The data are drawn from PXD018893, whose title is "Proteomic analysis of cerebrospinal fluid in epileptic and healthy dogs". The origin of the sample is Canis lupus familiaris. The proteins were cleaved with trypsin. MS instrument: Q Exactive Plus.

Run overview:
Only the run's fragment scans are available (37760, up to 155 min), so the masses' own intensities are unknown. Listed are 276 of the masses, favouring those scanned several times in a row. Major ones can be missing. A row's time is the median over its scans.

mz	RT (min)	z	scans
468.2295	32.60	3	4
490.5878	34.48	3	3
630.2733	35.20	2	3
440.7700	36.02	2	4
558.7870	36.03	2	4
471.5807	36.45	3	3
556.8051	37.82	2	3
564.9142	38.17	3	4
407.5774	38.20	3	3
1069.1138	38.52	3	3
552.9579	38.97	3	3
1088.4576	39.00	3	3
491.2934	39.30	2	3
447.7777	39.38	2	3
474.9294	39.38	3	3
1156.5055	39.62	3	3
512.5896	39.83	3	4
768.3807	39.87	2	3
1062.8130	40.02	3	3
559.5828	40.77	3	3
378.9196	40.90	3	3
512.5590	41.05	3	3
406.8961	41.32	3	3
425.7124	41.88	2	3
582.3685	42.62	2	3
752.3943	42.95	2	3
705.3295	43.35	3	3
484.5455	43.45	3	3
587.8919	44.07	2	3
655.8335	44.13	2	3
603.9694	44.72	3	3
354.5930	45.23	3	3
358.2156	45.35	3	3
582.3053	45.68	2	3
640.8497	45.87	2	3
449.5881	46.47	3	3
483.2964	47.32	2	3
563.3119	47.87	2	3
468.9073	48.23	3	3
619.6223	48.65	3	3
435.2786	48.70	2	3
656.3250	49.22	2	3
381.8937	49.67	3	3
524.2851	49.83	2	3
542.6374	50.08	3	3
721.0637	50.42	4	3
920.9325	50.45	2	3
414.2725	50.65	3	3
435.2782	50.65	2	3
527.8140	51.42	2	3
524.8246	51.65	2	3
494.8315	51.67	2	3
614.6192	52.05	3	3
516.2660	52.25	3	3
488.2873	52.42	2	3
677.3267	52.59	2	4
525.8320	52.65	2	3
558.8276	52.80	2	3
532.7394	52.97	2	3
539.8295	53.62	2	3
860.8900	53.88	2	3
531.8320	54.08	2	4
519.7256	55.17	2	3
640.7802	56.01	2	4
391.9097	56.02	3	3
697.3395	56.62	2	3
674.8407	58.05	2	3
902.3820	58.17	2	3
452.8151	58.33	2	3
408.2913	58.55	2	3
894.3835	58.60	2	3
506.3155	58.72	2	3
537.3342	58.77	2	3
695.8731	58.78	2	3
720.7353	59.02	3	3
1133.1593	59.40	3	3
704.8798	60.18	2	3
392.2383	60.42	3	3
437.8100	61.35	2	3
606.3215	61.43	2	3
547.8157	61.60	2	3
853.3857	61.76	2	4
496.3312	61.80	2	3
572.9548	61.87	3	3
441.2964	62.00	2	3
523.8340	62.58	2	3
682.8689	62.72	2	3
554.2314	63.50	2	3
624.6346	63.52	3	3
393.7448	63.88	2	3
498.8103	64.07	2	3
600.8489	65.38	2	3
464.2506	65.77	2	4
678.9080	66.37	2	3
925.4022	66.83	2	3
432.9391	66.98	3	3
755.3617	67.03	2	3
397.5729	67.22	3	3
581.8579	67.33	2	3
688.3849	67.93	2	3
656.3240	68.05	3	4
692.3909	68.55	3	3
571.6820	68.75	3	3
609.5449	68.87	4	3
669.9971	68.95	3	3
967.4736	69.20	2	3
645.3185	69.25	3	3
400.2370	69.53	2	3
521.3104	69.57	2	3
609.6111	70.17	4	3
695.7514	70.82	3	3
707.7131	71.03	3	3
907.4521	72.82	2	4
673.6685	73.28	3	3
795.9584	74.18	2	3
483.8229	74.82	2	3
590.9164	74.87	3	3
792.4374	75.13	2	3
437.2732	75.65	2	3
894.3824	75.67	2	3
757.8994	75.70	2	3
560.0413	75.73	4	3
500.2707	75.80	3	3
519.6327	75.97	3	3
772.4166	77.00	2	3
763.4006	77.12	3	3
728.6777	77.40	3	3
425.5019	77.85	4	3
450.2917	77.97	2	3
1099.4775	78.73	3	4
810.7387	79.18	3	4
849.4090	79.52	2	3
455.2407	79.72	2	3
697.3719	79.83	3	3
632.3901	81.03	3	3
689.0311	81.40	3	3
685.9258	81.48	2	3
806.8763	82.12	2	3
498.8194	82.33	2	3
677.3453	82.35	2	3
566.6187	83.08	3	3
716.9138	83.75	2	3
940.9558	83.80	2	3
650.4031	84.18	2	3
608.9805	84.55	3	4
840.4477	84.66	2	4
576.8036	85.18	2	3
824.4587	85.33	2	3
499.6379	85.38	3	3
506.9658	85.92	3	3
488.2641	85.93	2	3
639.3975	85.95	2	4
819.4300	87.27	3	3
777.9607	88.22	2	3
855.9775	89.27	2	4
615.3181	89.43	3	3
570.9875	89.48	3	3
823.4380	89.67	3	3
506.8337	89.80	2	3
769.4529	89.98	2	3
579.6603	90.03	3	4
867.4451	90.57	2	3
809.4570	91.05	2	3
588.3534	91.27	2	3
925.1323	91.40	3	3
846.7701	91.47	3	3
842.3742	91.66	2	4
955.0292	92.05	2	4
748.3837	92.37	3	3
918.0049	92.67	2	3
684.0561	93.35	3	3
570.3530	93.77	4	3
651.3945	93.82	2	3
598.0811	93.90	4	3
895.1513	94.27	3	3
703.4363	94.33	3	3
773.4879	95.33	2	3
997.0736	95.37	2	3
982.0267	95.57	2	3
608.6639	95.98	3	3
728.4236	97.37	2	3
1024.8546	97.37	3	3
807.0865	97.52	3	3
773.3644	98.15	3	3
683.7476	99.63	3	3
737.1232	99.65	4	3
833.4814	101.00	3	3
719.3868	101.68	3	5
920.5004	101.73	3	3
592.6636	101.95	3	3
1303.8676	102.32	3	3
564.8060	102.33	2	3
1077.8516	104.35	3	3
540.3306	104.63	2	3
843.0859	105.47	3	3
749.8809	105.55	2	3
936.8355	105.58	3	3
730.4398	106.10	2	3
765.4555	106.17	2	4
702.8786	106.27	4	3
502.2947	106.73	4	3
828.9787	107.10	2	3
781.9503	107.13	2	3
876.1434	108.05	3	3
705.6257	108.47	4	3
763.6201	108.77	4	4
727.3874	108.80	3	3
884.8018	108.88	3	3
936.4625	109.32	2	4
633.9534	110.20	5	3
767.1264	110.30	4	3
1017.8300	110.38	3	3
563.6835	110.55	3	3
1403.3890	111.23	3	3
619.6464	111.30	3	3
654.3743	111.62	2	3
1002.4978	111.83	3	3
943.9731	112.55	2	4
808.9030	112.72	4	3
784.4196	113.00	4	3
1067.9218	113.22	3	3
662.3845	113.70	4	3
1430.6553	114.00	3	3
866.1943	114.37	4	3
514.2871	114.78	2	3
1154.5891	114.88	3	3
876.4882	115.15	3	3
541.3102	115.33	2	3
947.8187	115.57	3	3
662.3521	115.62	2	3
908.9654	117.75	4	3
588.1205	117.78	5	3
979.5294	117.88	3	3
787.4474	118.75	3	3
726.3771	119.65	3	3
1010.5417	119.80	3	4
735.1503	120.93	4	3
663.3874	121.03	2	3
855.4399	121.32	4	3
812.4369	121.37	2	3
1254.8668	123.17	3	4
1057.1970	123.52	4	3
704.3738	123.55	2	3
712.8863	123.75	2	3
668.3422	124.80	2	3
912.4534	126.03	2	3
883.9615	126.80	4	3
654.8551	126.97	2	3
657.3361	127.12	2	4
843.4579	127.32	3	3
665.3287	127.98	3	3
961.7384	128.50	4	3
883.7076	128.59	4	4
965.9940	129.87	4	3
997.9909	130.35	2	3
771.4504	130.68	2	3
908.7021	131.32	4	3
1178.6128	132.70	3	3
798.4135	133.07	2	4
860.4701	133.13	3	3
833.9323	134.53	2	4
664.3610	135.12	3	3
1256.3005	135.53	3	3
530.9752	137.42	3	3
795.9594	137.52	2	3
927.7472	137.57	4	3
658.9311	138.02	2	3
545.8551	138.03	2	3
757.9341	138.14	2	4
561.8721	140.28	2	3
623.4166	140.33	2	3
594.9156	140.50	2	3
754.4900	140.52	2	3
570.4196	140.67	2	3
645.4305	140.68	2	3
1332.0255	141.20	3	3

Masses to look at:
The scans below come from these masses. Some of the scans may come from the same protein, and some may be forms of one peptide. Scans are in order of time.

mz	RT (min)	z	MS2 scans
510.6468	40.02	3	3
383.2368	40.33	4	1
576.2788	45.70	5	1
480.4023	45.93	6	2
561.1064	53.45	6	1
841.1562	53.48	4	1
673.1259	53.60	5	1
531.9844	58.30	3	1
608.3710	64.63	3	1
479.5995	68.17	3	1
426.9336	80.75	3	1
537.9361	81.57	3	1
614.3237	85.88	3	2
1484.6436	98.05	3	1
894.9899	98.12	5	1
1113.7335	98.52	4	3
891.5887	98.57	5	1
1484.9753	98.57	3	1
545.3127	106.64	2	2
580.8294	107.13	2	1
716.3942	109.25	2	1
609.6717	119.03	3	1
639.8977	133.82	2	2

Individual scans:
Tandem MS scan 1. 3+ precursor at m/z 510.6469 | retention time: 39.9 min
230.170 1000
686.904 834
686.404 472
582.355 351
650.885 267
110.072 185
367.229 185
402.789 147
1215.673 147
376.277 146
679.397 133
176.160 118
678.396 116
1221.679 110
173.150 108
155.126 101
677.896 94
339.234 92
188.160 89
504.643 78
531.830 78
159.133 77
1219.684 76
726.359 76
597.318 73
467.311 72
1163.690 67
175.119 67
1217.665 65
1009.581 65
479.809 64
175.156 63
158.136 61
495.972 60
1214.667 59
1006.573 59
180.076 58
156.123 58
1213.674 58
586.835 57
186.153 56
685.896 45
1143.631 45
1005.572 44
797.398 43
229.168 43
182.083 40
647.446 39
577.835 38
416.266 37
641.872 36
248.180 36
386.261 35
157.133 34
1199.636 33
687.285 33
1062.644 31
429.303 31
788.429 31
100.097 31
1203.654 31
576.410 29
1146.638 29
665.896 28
Top candidate: [TMT6plex]-HTEEAK[TMT6plex]K[TMT6plex]
Estimated confidence: confident, 99%
Protein: Serpin family A member 1 (SERPINA1, A0A8P0SPL0)
Interpreted peaks:
ion	m/z
intact tag	230.170
y6++	582.355
H immonium	110.072
b1	367.229
y3++	402.789
y1	376.277
a1	339.234
p-H2O+++	504.643
y5++	531.830
b4	726.359
b3	597.318
y4++	467.311
b5	797.398
b6++	577.835

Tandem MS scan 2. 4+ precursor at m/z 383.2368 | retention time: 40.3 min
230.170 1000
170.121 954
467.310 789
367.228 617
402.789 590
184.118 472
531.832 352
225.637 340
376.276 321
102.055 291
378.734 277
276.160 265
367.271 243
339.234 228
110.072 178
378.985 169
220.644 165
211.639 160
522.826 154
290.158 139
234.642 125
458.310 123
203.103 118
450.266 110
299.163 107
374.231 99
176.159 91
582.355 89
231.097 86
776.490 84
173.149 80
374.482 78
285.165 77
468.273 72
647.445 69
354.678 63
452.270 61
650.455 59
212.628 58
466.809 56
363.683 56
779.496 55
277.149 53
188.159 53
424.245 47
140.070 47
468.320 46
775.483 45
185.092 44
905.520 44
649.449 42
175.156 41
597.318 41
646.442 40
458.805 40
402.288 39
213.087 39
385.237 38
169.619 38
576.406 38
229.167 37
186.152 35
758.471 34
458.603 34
The same neutral mass as scan 1, in a different charge state and at about the same time. Recurring here: that scan's b1, b3, y1, y3++, y4++, y5++ and y6++.
Top candidate: [TMT6plex]-HTEEAK[TMT6plex]K[TMT6plex]
Estimated confidence: confident, 99%
Protein: Serpin family A member 1 (SERPINA1, A0A8P0SPL0)
Interpreted peaks:
ion	m/z
intact tag	230.170
y4++	467.310
b1	367.228
y3++	402.789
b1++	184.118
y5++	531.832
b2-H2O++	225.637
y1	376.276
E immonium	102.055
p-H2O++++	378.734
y2++	367.271
a1	339.234
H immonium	110.072
p-NH3++++	378.985
y5-H2O++	522.826
b3-H2O++	290.158
b2++	234.642
y4-H2O++	458.310
internal-TE-CO	203.103
b2-H2O	450.266
b3++	299.163
y6++	582.355
internal-TE	231.097
b2	468.273
b4-H2O++	354.678
b4++	363.683
b3	597.318
internal-TE-H2O	213.087

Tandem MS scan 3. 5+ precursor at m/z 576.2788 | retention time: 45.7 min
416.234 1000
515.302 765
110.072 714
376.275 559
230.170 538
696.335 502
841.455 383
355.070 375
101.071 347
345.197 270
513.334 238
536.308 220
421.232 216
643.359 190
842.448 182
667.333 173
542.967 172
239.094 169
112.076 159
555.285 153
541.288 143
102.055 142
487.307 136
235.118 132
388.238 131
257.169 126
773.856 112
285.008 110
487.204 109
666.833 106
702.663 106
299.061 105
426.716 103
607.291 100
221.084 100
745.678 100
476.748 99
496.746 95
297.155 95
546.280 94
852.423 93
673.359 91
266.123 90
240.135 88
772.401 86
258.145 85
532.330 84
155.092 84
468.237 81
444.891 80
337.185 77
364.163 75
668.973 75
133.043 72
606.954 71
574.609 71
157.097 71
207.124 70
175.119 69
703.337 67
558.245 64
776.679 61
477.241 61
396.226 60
Top candidate: [TMT6plex]-DAVQETDAPHHDPEHQPAC[Carbamidomethyl]HK[TMT6plex]
Estimated confidence: confident, 99%
Protein: Serpin family A member 1 (SERPINA1, A0A8P0SPL0)
Interpreted peaks:
ion	m/z
b2	416.234
b3	515.302
H immonium	110.072
y1	376.275
intact tag	230.170
y5	841.455
Q immonium	101.071
b1	345.197
y2	513.334
y5++	421.232
b4	643.359
y9++ isotope	667.333
E immonium	102.055
a3	487.307
internal-PH	235.118
a2	388.238
y2++	257.169
internal-PHHD	487.204
y9++	666.833
y16+++	702.663
y13+++ isotope	607.291
y17+++	745.678
y6-NH3++	476.748
internal-QPA	297.155
y3	673.359
internal-HQ	266.123
b5	772.401
y9+++	444.891
y3++	337.185
internal-PEH	364.163
y15+++	668.973
C(cam) immonium	133.043
y13+++	606.954
y12+++	574.609
internal-PH-CO	207.124

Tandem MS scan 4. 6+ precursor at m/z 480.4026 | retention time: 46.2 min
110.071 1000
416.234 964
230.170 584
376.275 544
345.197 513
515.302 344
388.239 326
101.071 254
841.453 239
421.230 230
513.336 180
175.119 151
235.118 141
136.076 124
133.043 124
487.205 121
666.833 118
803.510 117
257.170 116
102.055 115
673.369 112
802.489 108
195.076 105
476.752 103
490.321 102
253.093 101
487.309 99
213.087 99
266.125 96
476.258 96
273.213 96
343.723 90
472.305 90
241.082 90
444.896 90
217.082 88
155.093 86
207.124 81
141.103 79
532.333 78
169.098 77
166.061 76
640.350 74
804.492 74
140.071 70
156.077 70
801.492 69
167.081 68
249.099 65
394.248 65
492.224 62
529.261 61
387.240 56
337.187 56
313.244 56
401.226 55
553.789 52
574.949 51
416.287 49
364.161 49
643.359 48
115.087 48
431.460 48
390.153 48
The same neutral mass as scan 3, at another charge and at about the same time. Recurring here: that scan's y2, y2++, y3, y3++, y5, y5++, y9++ and y9+++.
Top candidate: [TMT6plex]-DAVQETDAPHHDPEHQPAC[Carbamidomethyl]HK[TMT6plex]
Estimated confidence: confident, 99%
Protein: Serpin family A member 1 (SERPINA1, A0A8P0SPL0)
Interpreted peaks:
ion	m/z
H immonium	110.071
b2	416.234
intact tag	230.170
y1	376.275
b1	345.197
b3	515.302
a2	388.239
Q immonium	101.071
y5	841.453
y5++	421.230
y2	513.336
internal-PH	235.118
C(cam) immonium	133.043
internal-PHHD	487.205
y9++	666.833
y2++	257.170
E immonium	102.055
y3	673.369
y6-NH3++	476.752
internal-HD	253.093
a3	487.309
internal-DP	213.087
internal-HQ	266.125
y9+++	444.896
internal-TD	217.082
internal-PH-CO	207.124
internal-AP-CO	141.103
internal-AP	169.098
y3++	337.187
y7++	553.789
internal-PEH	364.161
b4	643.359
internal-HHD	390.153

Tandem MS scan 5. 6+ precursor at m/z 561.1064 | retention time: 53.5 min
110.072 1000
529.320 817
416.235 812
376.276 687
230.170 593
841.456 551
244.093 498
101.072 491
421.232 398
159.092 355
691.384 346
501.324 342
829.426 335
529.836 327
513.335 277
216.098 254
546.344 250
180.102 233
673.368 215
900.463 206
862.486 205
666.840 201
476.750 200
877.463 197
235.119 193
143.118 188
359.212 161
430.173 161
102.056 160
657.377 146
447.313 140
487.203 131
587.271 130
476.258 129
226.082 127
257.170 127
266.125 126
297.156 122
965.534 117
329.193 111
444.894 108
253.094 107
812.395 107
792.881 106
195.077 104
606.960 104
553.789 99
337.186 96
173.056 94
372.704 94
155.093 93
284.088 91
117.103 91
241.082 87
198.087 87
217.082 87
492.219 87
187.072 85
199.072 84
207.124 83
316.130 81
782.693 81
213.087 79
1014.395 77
Relative to scan 4, this peptide measures about 484.22 Da heavier. Shared peaks include scan 4's y2++, y3, y3++, y5, y5++, y7++, y9++ and y9+++. Moved by the same mass: scan 4's b1 to 829.426 (b6 here), b2 to 900.463 (b7 here).
Top candidate: [TMT6plex]-EGLQGDAVQETDAPHHDPEHQPAC[Carbamidomethyl]HK[TMT6plex]
Estimated confidence: confident, 99%
Protein: Serpin family A member 1 (SERPINA1, A0A8P0SPL0)
Interpreted peaks:
ion	m/z
H immonium	110.072
b3	529.320
b2	416.235
y1	376.276
intact tag	230.170
y5	841.456
internal-GDA	244.093
Q immonium	101.072
y5++	421.232
a3	501.324
b6	829.426
y2	513.335
y3	673.368
b7	900.463
y9++	666.840
y6-NH3++	476.750
internal-PH	235.119
b1	359.212
E immonium	102.056
b4	657.377
internal-PHHD	487.203
y2++	257.170
internal-HQ	266.125
internal-QPA	297.156
y9+++	444.894
internal-HD	253.094
b6-NH3	812.395
y11++	792.881
y13+++	606.960
y7++	553.789
y3++	337.186
internal-GD	173.056
y4++	372.704
internal-TD	217.082
internal-PEHQ	492.219
internal-DA	187.072
internal-TD-H2O	199.072
internal-PH-CO	207.124
internal-DP	213.087

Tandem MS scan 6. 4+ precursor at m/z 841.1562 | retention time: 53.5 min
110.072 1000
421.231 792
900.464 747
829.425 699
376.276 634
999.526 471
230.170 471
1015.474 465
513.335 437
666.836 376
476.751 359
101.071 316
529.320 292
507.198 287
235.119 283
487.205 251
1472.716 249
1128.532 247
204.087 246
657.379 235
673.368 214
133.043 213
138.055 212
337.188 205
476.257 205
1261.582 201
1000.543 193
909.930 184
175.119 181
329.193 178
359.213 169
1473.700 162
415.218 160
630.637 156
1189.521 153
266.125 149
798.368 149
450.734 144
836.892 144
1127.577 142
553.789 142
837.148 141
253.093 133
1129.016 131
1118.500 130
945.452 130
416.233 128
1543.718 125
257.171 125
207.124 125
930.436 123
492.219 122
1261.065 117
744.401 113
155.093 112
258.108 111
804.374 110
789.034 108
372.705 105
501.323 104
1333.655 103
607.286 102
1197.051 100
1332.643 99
The same neutral mass as scan 5, at another charge and at about the same time. The peaks in common include that scan's y2, y2++, y3, y3++, y4++, y5++, y7++ and y9++.
Top candidate: [TMT6plex]-EGLQGDAVQETDAPHHDPEHQPAC[Carbamidomethyl]HK[TMT6plex]
Estimated confidence: confident, 99%
Protein: Serpin family A member 1 (SERPINA1, A0A8P0SPL0)
Interpreted peaks:
ion	m/z
H immonium	110.072
y5++	421.231
b7	900.464
b6	829.425
y1	376.276
b8	999.526
intact tag	230.170
b17++	1015.474
y2	513.335
y9++	666.836
y6-NH3++	476.751
Q immonium	101.071
b3	529.320
internal-PH	235.119
internal-PHHD	487.205
b12	1472.716
b19++	1128.532
b4	657.379
y3	673.368
C(cam) immonium	133.043
y3++	337.188
y13++	909.930
b1	359.213
y24++	1473.700
y14+++	630.637
internal-HQ	266.125
b20+++	798.368
p-NH3++++	836.892
b9	1127.577
y7++	553.789
p-NH3++++ isotope	837.148
internal-HD	253.093
y14++	945.452
b2	416.233
b13	1543.718
y2++	257.171
internal-PH-CO	207.124
internal-PEHQ	492.219
b21++	1261.065
y4	744.401
internal-QE	258.108
y4++	372.705
a3	501.323
b20++	1197.051

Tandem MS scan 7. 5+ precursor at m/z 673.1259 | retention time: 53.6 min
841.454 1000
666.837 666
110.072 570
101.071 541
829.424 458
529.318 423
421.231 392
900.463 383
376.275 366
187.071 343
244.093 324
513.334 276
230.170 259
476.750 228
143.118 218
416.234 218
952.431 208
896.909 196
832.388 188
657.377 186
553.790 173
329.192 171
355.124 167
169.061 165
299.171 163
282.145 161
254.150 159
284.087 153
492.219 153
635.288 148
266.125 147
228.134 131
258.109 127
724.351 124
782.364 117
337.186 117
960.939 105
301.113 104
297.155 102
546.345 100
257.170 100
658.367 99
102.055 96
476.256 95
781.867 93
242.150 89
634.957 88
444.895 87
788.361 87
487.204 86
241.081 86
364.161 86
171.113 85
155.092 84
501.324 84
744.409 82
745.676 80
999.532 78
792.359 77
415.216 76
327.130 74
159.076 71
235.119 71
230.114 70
Same neutral mass as scan 5, in a different charge state and at about the same time. Recurring here: that scan's y2, y2++, y3++, y5, y5++, y7++, y9++ and y9+++.
Top candidate: [TMT6plex]-EGLQGDAVQETDAPHHDPEHQPAC[Carbamidomethyl]HK[TMT6plex]
Estimated confidence: confident, 99%
Protein: Serpin family A member 1 (SERPINA1, A0A8P0SPL0)
Interpreted peaks:
ion	m/z
y5	841.454
y9++	666.837
H immonium	110.072
Q immonium	101.071
b6	829.424
b3	529.318
y5++	421.231
b7	900.463
y1	376.275
internal-DA	187.071
internal-GDA	244.093
y2	513.334
intact tag	230.170
y6-NH3++	476.750
internal-GL-CO	143.118
b2	416.234
b4	657.377
y7++	553.790
internal-GLQ	299.171
internal-PEHQ	492.219
internal-HQ	266.125
internal-VQ	228.134
internal-QE	258.109
y10++	724.351
y3++	337.186
internal-QGD	301.113
internal-QPA	297.155
y2++	257.170
E immonium	102.055
internal-LQ	242.150
y9+++	444.895
y18+++	788.361
internal-PHHD	487.204
internal-PEH	364.161
internal-GL	171.113
a3	501.324
y4	744.409
y17+++	745.676
b8	999.532
internal-DA-CO	159.076
internal-PH	235.119
internal-QE-CO	230.114

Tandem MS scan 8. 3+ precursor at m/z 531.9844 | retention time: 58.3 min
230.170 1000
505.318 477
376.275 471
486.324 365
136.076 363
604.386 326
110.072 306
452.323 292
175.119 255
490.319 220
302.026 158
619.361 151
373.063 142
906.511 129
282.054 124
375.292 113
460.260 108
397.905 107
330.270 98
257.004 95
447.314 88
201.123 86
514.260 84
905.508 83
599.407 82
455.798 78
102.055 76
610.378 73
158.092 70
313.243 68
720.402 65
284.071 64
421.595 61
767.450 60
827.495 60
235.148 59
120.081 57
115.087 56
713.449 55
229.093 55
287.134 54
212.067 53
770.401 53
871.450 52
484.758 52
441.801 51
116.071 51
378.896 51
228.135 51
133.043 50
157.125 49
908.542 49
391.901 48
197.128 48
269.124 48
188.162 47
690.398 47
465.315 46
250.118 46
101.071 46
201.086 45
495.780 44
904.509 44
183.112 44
Top candidate: K[TMT6plex]QINNYVEK[TMT6plex]
Estimated confidence: probable, 95%
Protein: Serpin family A member 1 (SERPINA1, A0A8P0SPL0)
Interpreted peaks:
ion	m/z
intact tag	230.170
y2	505.318
y1	376.275
b2	486.324
Y immonium	136.076
y3	604.386
a1	330.270
b3	599.407
E immonium	102.055
y4	767.450
b5	827.495
b4	713.449
Q immonium	101.071
b6++	495.780

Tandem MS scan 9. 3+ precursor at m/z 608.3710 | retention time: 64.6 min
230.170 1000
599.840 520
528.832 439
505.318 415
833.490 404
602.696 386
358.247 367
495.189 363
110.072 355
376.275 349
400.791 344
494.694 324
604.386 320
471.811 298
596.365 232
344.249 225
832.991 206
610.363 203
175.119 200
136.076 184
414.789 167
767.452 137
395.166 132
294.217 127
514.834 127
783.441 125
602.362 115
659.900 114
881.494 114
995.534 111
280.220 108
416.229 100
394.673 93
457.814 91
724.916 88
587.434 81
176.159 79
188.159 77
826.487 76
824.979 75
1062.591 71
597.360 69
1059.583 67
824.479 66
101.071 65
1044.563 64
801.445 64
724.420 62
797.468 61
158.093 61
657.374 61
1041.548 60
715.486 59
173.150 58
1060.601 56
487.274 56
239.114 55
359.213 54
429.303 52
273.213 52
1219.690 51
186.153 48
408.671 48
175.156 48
Against scan 8, the neutral mass is about 229.16 Da heavier. Recurring here: scan 8's y1, y2, y3 and y4. Moved by the same mass, divided by the ion's charge: that scan's b2 to 715.486, b6++ to 610.363.
Top candidate: [TMT6plex]-K[TMT6plex]QINNYVEK[TMT6plex]
Estimated confidence: confident, 99%
Protein: Serpin family A member 1 (SERPINA1, A0A8P0SPL0)
Interpreted peaks:
ion	m/z
intact tag	230.170
b5++	528.832
y2	505.318
p-NH3+++	602.696
b2++	358.247
y1	376.275
y3	604.386
b4++	471.811
b6++	610.363
Y immonium	136.076
b3++	414.789
y4	767.452
b1++	294.217
p-H2O+++	602.362
b7++	659.900
y5	881.494
y6	995.534
b8++ isotope	724.916
b1	587.434
Q immonium	101.071
b8++	724.420
b2	715.486

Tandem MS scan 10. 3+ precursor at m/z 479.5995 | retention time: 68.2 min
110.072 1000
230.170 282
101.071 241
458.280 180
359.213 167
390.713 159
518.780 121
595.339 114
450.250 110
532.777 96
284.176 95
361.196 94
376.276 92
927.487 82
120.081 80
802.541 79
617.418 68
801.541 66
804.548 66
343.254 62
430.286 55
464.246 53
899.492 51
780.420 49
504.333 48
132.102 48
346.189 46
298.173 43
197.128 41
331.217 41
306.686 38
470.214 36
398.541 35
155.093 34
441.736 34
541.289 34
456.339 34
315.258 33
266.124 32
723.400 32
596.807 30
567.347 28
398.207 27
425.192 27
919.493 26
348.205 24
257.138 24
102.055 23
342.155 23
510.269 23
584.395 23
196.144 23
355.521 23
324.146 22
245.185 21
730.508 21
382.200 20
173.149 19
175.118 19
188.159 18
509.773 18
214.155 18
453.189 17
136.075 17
Top candidate: [TMT6plex]-EVHQGFHQLL
Estimated confidence: confident, 99%
Protein: Serpin family A member 1 (SERPINA1, A0A8P0SPL0)
Interpreted peaks:
ion	m/z
H immonium	110.072
intact tag	230.170
Q immonium	101.071
b2	458.280
b1	359.213
b5++	390.713
b3	595.339
b7++	532.777
b6	927.487
F immonium	120.081
a2	430.286
b6++	464.246
a6	899.492
b5	780.420
y1	132.102
b3++	298.173
a1	331.217
internal-HQGF	470.214
internal-HQ	266.124
b4	723.400
b8++	596.807
a3	567.347
E immonium	102.055
internal-GFH	342.155
y2	245.185
b5-NH3++	382.200

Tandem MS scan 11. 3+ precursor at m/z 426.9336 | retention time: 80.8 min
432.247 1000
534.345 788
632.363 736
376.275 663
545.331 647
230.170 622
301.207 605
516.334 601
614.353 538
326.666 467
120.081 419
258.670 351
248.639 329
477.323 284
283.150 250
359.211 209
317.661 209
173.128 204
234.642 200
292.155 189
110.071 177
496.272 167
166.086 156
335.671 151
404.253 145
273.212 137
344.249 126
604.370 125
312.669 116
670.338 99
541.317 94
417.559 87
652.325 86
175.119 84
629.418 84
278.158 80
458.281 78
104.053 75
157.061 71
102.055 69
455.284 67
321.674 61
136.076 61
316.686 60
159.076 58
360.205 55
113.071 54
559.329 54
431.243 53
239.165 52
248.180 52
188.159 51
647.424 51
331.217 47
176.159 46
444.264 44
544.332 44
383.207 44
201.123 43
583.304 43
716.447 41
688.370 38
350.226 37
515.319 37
Top candidate: [TMT6plex]-AMLSLGTK[TMT6plex]
Estimated confidence: confident, 99%
Protein: Serpin family A member 1 (SERPINA1, A0A8P0SPL0)
Interpreted peaks:
ion	m/z
b2	432.247
y3	534.345
b4	632.363
y1	376.275
b3	545.331
intact tag	230.170
b1	301.207
y3-H2O	516.334
b4-H2O	614.353
y3-H2O++	258.670
y2	477.323
internal-LS-CO	173.128
a2	404.253
a1	273.212
a4	604.370
y4-H2O	629.418
M immonium	104.053
internal-GT	159.076
y2++	239.165
y4	647.424
internal-LS	201.123
y5-H2O	716.447

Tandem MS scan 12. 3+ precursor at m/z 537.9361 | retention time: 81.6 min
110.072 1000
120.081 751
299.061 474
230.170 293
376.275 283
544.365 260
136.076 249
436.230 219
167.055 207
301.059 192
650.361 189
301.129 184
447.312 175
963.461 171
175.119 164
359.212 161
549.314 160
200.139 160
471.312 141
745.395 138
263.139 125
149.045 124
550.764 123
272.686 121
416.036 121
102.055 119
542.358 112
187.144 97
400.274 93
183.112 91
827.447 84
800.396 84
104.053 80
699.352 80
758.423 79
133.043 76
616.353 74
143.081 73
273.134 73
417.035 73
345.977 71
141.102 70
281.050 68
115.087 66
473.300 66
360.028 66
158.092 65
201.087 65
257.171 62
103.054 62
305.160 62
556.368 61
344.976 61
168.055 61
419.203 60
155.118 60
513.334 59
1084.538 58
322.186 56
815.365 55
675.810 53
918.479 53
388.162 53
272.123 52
Top candidate: NLYHSEAFTINFR
Estimated confidence: confident, 99%
Protein: a variant or close relative of Serpin family A member 1 (SERPINA1, A0A8P0SPL0)
Interpreted peaks:
ion	m/z
H immonium	110.072
F immonium	120.081
Y immonium	136.076
y3	436.230
y5	650.361
y1	175.119
y4	549.314
a2	200.139
E immonium	102.055
y1-NH3	158.092
y2-NH3	305.160
y3-NH3	419.203
y9	1084.538
y2	322.186
b7	815.365
internal-YHS	388.162

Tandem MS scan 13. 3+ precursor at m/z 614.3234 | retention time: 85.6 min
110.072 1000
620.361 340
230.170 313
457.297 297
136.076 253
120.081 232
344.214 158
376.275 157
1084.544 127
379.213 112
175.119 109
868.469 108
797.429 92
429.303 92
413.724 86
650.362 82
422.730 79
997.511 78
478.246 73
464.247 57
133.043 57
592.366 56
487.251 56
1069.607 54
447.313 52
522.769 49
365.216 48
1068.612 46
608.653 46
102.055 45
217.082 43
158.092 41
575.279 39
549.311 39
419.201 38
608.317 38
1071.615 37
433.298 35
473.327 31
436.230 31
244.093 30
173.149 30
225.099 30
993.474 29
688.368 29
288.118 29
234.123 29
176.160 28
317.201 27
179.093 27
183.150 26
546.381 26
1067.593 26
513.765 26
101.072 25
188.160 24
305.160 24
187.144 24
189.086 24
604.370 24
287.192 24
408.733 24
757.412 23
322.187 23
Compared with scan 12, this peptide measures about 229.16 Da heavier. Shared peaks include that scan's y1, y2, y3, y4, y5 and y9.
Top candidate: [TMT6plex]-NLYHSEAFTINFR
Estimated confidence: confident, 99%
Protein: a variant or close relative of Serpin family A member 1 (SERPINA1, A0A8P0SPL0)
Interpreted peaks:
ion	m/z
H immonium	110.072
b3	620.361
intact tag	230.170
b2	457.297
Y immonium	136.076
F immonium	120.081
b1	344.214
y9	1084.544
b4++	379.213
y1	175.119
y7	868.469
y6	797.429
a2	429.303
b5-H2O++	413.724
y5	650.362
b5++	422.730
y8	997.511
b6-H2O++	478.246
a3	592.366
b6++	487.251
b7++	522.769
p-NH3+++	608.653
E immonium	102.055
internal-SE	217.082
y1-NH3	158.092
y4	549.311
y3-NH3	419.201
p-H2O+++	608.317
y3	436.230
internal-HS	225.099
internal-SEA	288.118
b7-H2O++	513.765
y2-NH3	305.160
internal-SE-CO	189.086
y2	322.187

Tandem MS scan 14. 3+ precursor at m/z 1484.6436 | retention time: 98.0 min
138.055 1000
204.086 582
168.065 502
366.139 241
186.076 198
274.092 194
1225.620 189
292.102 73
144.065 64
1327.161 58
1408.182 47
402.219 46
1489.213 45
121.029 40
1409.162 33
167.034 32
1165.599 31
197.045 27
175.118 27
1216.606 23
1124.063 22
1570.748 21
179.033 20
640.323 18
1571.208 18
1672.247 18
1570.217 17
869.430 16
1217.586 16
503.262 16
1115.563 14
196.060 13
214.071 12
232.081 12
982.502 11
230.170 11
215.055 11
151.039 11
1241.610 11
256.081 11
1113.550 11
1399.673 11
Top candidate: [TMT6plex]-GDTHTQIMQGLGFN[Glycan:HexNAc4Hex5NeuAc2]LTER
Estimated confidence: probable, 90%
Protein: Serpin family A member 1 (SERPINA1, A0A8P0SPL0)
Interpreted peaks:
ion	m/z
oxonium HexNAc fragment	138.055
oxonium HexNAc	204.086
oxonium HexNAc-2H2O	168.065
oxonium HexHexNAc	366.139
oxonium HexNAc-H2O	186.076
oxonium NeuAc-H2O	274.092
Y1++	1225.620
oxonium NeuAc	292.102
oxonium HexNAc fragment	144.065
Y2++	1327.161
Y3++	1408.182
b2	402.219
Y4++	1489.213
y1	175.118
Y0++	1124.063
b4	640.323
Y5++	1570.217
b6	869.430
b3	503.262
b7	982.502
intact tag	230.170
b9	1241.610
b8	1113.550

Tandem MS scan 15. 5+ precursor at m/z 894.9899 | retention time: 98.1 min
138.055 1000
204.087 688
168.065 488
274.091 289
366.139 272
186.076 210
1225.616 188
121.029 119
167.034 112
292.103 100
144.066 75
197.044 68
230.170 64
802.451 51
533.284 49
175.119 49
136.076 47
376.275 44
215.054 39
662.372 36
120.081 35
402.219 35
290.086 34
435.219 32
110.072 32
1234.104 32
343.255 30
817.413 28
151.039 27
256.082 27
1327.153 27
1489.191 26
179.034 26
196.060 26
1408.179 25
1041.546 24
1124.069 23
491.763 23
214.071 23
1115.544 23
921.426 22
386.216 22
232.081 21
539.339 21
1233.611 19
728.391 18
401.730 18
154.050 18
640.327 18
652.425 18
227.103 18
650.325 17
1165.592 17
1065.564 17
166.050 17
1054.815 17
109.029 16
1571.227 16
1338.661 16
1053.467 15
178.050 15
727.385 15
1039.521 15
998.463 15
Top candidate: [TMT6plex]-GDTHTQIMQGLGFNLTER plus an N-glycan near 2223 Da; its composition is open, taking the precursor as the M+1 isotope peak
Estimated confidence: probable, 90%
Protein: Serpin family A member 1 (SERPINA1, A0A8P0SPL0)
Interpreted peaks:
ion	m/z
oxonium HexNAc fragment	138.055
oxonium HexNAc	204.087
oxonium HexNAc-2H2O	168.065
oxonium HexHexNAc	366.139
oxonium HexNAc-H2O	186.076
Y1++	1225.616
oxonium HexNAc fragment	144.066
intact tag	230.170
y1	175.119
F immonium	120.081
b2	402.219
b6++	435.219
H immonium	110.072
Y1+++	817.413
Y2++	1327.153
Y4++	1489.191
Y3++	1408.179
Y0++	1124.069
b7++	491.763
b4	640.327

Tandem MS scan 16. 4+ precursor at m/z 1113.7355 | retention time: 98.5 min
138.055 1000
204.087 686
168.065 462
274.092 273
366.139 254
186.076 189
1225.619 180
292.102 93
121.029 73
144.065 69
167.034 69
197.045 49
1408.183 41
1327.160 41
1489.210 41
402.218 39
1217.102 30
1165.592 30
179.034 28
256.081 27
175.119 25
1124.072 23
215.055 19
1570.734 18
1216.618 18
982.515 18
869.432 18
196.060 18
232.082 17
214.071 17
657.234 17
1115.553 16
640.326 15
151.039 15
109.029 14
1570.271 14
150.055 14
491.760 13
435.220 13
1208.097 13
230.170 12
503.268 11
Top candidate: [TMT6plex]-GDTHTQIMQGLGFN[Glycan:HexNAc4Hex5NeuAc2]LTER
Estimated confidence: probable, 90%
Protein: Serpin family A member 1 (SERPINA1, A0A8P0SPL0)
Interpreted peaks:
ion	m/z
oxonium HexNAc fragment	138.055
oxonium HexNAc	204.087
oxonium HexNAc-2H2O	168.065
oxonium NeuAc-H2O	274.092
oxonium HexHexNAc	366.139
oxonium HexNAc-H2O	186.076
Y1++	1225.619
oxonium NeuAc	292.102
oxonium HexNAc fragment	144.065
Y3++	1408.183
Y2++	1327.160
Y4++	1489.210
b2	402.218
y1	175.119
Y0++	1124.072
b7	982.515
b6	869.432
oxonium HexHexNAcNeuAc	657.234
b4	640.326
b7++	491.760
b6++	435.220
intact tag	230.170
b3	503.268

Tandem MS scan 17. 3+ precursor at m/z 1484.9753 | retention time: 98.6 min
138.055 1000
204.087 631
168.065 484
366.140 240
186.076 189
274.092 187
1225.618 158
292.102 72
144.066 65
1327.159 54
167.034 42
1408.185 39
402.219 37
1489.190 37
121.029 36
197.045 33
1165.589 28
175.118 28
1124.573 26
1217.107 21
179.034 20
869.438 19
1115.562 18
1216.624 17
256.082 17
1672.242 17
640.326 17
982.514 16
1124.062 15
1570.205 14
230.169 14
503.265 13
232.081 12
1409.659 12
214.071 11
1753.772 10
Top candidate: [TMT6plex]-GDTHTQIMQGLGFN[Glycan:HexNAc4Hex5NeuAc2]LTER selected as M+1
Estimated confidence: probable, 90%
Protein: Serpin family A member 1 (SERPINA1, A0A8P0SPL0)
Interpreted peaks:
ion	m/z
oxonium HexNAc fragment	138.055
oxonium HexNAc	204.087
oxonium HexNAc-2H2O	168.065
oxonium HexHexNAc	366.140
oxonium HexNAc-H2O	186.076
oxonium NeuAc-H2O	274.092
Y1++	1225.618
oxonium NeuAc	292.102
oxonium HexNAc fragment	144.066
Y2++	1327.159
Y3++	1408.185
b2	402.219
Y4++	1489.190
y1	175.118
Y0++ isotope	1124.573
b6	869.438
b4	640.326
b7	982.514
Y0++	1124.062
intact tag	230.169
b3	503.265

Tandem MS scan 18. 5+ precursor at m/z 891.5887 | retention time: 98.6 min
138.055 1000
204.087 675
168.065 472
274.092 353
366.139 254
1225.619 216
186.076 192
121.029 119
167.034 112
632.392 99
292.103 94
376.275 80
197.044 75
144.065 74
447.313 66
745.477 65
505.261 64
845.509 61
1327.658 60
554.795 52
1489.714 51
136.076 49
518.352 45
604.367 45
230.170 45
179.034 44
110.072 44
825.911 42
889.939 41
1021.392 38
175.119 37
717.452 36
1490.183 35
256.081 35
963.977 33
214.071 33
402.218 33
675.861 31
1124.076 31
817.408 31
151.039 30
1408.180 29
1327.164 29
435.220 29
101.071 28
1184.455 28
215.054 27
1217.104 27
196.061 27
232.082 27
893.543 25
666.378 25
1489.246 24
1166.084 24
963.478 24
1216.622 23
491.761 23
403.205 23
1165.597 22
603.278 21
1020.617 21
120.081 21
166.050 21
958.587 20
Top candidate: [TMT6plex]-GDTHTQIMQGLGFNLTER, glycosylated (about 2206 Da of glycan, composition uncertain), taking the precursor as the M+1 isotope peak
Estimated confidence: probable, 90%
Protein: Serpin family A member 1 (SERPINA1, A0A8P0SPL0)
Interpreted peaks:
ion	m/z
oxonium HexNAc fragment	138.055
oxonium HexNAc	204.087
oxonium HexNAc-2H2O	168.065
oxonium NeuAc-H2O	274.092
oxonium HexHexNAc	366.139
Y1++	1225.619
oxonium HexNAc-H2O	186.076
oxonium NeuAc	292.103
oxonium HexNAc fragment	144.065
Y2++ isotope	1327.658
intact tag	230.170
H immonium	110.072
y1	175.119
b16-NH3++	963.977
b2	402.218
Y0++	1124.076
Y1+++	817.408
Y3++	1408.180
Y2++	1327.164
b6++	435.220
Q immonium	101.071
b16-H2O++	963.478
b7++	491.761
F immonium	120.081

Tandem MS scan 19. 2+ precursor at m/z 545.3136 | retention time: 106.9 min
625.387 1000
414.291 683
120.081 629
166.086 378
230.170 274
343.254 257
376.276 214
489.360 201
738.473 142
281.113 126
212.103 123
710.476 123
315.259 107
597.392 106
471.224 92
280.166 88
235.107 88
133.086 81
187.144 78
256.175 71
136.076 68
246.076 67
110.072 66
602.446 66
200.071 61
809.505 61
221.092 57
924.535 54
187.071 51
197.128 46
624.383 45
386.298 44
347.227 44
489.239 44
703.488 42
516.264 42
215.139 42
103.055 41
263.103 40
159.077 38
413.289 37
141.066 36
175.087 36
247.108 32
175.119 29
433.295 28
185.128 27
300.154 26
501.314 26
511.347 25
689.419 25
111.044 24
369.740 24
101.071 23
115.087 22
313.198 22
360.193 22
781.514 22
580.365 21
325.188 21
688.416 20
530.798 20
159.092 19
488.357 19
Top candidate: [TMT6plex]-IAPNLADF
Estimated confidence: probable, 90%
Protein: Serpin family A member 1 (SERPINA1, A0A8P0SPL0)
Interpreted peaks:
ion	m/z
b4	625.387
b2	414.291
F immonium	120.081
y1	166.086
intact tag	230.170
b1	343.254
b5	738.473
y2	281.113
internal-PN	212.103
a5	710.476
a1	315.259
a4	597.392
b6	809.505
b7	924.535
internal-AD	187.071
a2	386.298
y2-H2O	263.103
internal-AD-CO	159.077
internal-LA	185.128
internal-LAD	300.154
b3	511.347
a6	781.514
internal-PNL	325.188

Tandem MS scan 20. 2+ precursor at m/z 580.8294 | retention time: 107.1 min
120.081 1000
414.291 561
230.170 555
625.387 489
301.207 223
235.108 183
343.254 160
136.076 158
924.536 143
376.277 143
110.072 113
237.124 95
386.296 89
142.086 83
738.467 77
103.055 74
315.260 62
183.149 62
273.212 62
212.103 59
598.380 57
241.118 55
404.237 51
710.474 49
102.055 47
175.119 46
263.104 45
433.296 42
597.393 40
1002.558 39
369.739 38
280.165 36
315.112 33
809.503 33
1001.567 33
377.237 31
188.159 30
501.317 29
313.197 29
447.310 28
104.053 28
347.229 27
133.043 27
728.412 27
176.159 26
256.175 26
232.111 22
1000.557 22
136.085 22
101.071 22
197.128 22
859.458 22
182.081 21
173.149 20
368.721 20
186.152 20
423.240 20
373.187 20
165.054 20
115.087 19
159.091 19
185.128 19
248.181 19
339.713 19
Relative to scan 19, the neutral mass is about 71.03 Da heavier. Recurring here: that scan's b1, b2, b4, b5, b6 and b7. Shifted by that mass: scan 19's y1 to 237.124 (y2 here).
Top candidate: [TMT6plex]-IAPNLADFA
Estimated confidence: confident, 98%
Protein: Serpin family A member 1 (SERPINA1, A0A8P0SPL0)
Interpreted peaks:
ion	m/z
F immonium	120.081
b2	414.291
intact tag	230.170
b4	625.387
internal-DF-CO	235.108
b1	343.254
b7	924.536
y2	237.124
a2	386.296
b5	738.467
a1	315.260
internal-PN	212.103
a5	710.474
internal-DF	263.104
a4	597.393
b6	809.503
internal-LA	185.128

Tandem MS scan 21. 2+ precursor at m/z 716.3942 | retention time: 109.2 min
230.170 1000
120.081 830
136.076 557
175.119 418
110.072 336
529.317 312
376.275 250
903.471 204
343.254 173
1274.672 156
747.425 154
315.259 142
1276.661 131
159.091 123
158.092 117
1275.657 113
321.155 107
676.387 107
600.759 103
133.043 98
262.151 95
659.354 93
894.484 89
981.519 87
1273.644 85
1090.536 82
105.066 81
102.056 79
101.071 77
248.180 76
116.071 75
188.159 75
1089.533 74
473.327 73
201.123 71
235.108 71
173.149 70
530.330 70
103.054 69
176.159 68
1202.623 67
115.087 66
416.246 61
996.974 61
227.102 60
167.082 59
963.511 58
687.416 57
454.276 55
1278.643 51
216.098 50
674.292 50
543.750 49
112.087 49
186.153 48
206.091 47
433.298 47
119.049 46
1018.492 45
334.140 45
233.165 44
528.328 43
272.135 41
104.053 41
Top candidate: [TMT6plex]-LADFAFSLYR
Estimated confidence: confident, 99%
Protein: Serpin family A member 1 (SERPINA1, A0A8P0SPL0)
Interpreted peaks:
ion	m/z
intact tag	230.170
F immonium	120.081
Y immonium	136.076
y1	175.119
b3	529.317
y7	903.471
b1	343.254
b5	747.425
a1	315.259
y1-NH3	158.092
y2-NH3	321.155
b4	676.387
b6	894.484
b7	981.519
y9 isotope	1090.536
y9	1089.533
internal-SL	201.123
internal-FS	235.108
b7-H2O	963.511
R-NH3 immonium	112.087
y8	1018.492
internal-ADF	334.140

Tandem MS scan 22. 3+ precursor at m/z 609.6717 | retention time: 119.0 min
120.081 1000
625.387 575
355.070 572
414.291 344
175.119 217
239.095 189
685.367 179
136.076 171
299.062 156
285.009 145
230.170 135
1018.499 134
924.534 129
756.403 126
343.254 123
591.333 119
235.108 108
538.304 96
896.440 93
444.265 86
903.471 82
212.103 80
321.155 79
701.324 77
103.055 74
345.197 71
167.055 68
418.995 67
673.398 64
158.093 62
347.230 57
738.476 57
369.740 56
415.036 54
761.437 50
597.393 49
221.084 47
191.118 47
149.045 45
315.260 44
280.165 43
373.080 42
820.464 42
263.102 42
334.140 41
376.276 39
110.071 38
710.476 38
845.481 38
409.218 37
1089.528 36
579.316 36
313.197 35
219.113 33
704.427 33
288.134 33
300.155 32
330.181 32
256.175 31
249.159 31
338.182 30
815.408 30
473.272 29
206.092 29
Relative to scan 21, this peptide measures about 395.22 Da heavier. Shared peaks include scan 21's b1, y1, y7, y8 and y9. Shifted by that mass: scan 21's b3 to 924.534 (b7 here).
Top candidate: [TMT6plex]-IAPNLADFAFSLYR
Estimated confidence: confident, 99%
Protein: Serpin family A member 1 (SERPINA1, A0A8P0SPL0)
Interpreted peaks:
ion	m/z
F immonium	120.081
b4	625.387
b2	414.291
y1	175.119
y5	685.367
Y immonium	136.076
intact tag	230.170
y8	1018.499
b7	924.534
y6	756.403
b1	343.254
internal-FS	235.108
y4	538.304
y7	903.471
internal-PN	212.103
y2-NH3	321.155
y1-NH3	158.093
b5	738.476
a4	597.393
internal-FA-CO	191.118
a1	315.260
internal-DF	263.102
internal-ADF	334.140
a5	710.476
y9	1089.528
internal-FA	219.113
internal-LAD	300.155
y2	338.182
Another precursor seems to contribute: [TMT6plex]-DVFLGTFLYEYAR, charge 3, m/z 608.32; its peaks: y3 409.218, b2 444.265, b3 591.333, y5 701.324, b5 761.437

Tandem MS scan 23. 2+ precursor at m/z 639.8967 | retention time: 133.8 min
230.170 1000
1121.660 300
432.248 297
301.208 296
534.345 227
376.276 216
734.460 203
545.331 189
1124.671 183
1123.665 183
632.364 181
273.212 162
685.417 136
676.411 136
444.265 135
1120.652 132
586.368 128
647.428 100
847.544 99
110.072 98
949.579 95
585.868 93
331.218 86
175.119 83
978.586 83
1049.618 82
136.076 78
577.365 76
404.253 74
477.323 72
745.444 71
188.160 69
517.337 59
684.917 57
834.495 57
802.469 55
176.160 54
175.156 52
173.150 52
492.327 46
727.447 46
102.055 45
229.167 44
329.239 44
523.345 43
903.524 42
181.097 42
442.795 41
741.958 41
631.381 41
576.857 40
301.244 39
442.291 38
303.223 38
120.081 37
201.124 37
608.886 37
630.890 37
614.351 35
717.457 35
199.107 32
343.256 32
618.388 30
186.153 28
Same neutral mass as scan 11, at another charge, but 53 min later. The peaks in common include that scan's b1, b2, b3, b4, y1, y2, y3 and y4.
Top candidate: [TMT6plex]-AMLSLGTK[TMT6plex]
Estimated confidence: confident, 99%
Protein: Serpin family A member 1 (SERPINA1, A0A8P0SPL0)
Interpreted peaks:
ion	m/z
intact tag	230.170
b2	432.248
b1	301.208
y3	534.345
y1	376.276
y5	734.460
b3	545.331
b4	632.364
a1	273.212
y4	647.428
y6	847.544
y7	978.586
a2	404.253
y2	477.323
b5	745.444
a3	517.337
b6	802.469
b7	903.524
p-NH3++	631.381
p-H2O++	630.890
b4-H2O	614.351
a5	717.457

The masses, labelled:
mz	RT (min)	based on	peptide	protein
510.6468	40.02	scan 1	[TMT6plex]-HTEEAK[TMT6plex]K[TMT6plex]	SERPINA1
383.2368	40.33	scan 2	[TMT6plex]-HTEEAK[TMT6plex]K[TMT6plex]	SERPINA1
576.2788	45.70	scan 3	[TMT6plex]-DAVQETDAPHHDPEHQPAC[Carbamidomethyl]HK[TMT6plex]	SERPINA1
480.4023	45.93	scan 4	[TMT6plex]-DAVQETDAPHHDPEHQPAC[Carbamidomethyl]HK[TMT6plex]	SERPINA1
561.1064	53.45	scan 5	[TMT6plex]-EGLQGDAVQETDAPHHDPEHQPAC[Carbamidomethyl]HK[TMT6plex]	SERPINA1
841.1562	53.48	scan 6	[TMT6plex]-EGLQGDAVQETDAPHHDPEHQPAC[Carbamidomethyl]HK[TMT6plex]	SERPINA1
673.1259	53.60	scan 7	[TMT6plex]-EGLQGDAVQETDAPHHDPEHQPAC[Carbamidomethyl]HK[TMT6plex]	SERPINA1
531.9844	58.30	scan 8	K[TMT6plex]QINNYVEK[TMT6plex]	SERPINA1
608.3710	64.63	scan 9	[TMT6plex]-K[TMT6plex]QINNYVEK[TMT6plex]	SERPINA1
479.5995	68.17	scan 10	[TMT6plex]-EVHQGFHQLL	SERPINA1
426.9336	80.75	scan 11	[TMT6plex]-AMLSLGTK[TMT6plex]	SERPINA1
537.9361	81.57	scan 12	NLYHSEAFTINFR	a variant or close relative of SERPINA1
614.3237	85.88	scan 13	[TMT6plex]-NLYHSEAFTINFR	a variant or close relative of SERPINA1
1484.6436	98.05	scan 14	[TMT6plex]-GDTHTQIMQGLGFN[Glycan:HexNAc4Hex5NeuAc2]LTER	SERPINA1
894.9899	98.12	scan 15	[TMT6plex]-GDTHTQIMQGLGFNLTER, glycosylated (about 2223 Da of glycan, composition uncertain), taking the precursor as the M+1 isotope peak	SERPINA1
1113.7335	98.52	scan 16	[TMT6plex]-GDTHTQIMQGLGFN[Glycan:HexNAc4Hex5NeuAc2]LTER	SERPINA1
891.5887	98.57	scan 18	[TMT6plex]-GDTHTQIMQGLGFNLTER carrying about 2206 Da of N-glycan of unsettled composition, taking the precursor as the M+1 isotope peak	SERPINA1
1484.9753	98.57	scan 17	[TMT6plex]-GDTHTQIMQGLGFN[Glycan:HexNAc4Hex5NeuAc2]LTER selected as M+1	SERPINA1
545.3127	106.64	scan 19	[TMT6plex]-IAPNLADF	SERPINA1
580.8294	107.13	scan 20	[TMT6plex]-IAPNLADFA	SERPINA1
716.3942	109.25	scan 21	[TMT6plex]-LADFAFSLYR	SERPINA1
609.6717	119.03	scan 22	[TMT6plex]-IAPNLADFAFSLYR	SERPINA1
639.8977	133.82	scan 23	[TMT6plex]-AMLSLGTK[TMT6plex]	SERPINA1

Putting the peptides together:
- Scans 1, 2, 3, 4, 5, 6, 7, 8, 9, 10, 11, 12, 13, 14, 15, 16, 17, 18, 19, 20, 21, 22 and 23: 12 peptides of Serpin family A member 1 (SERPINA1, A0A8P0SPL0) or of its close relatives.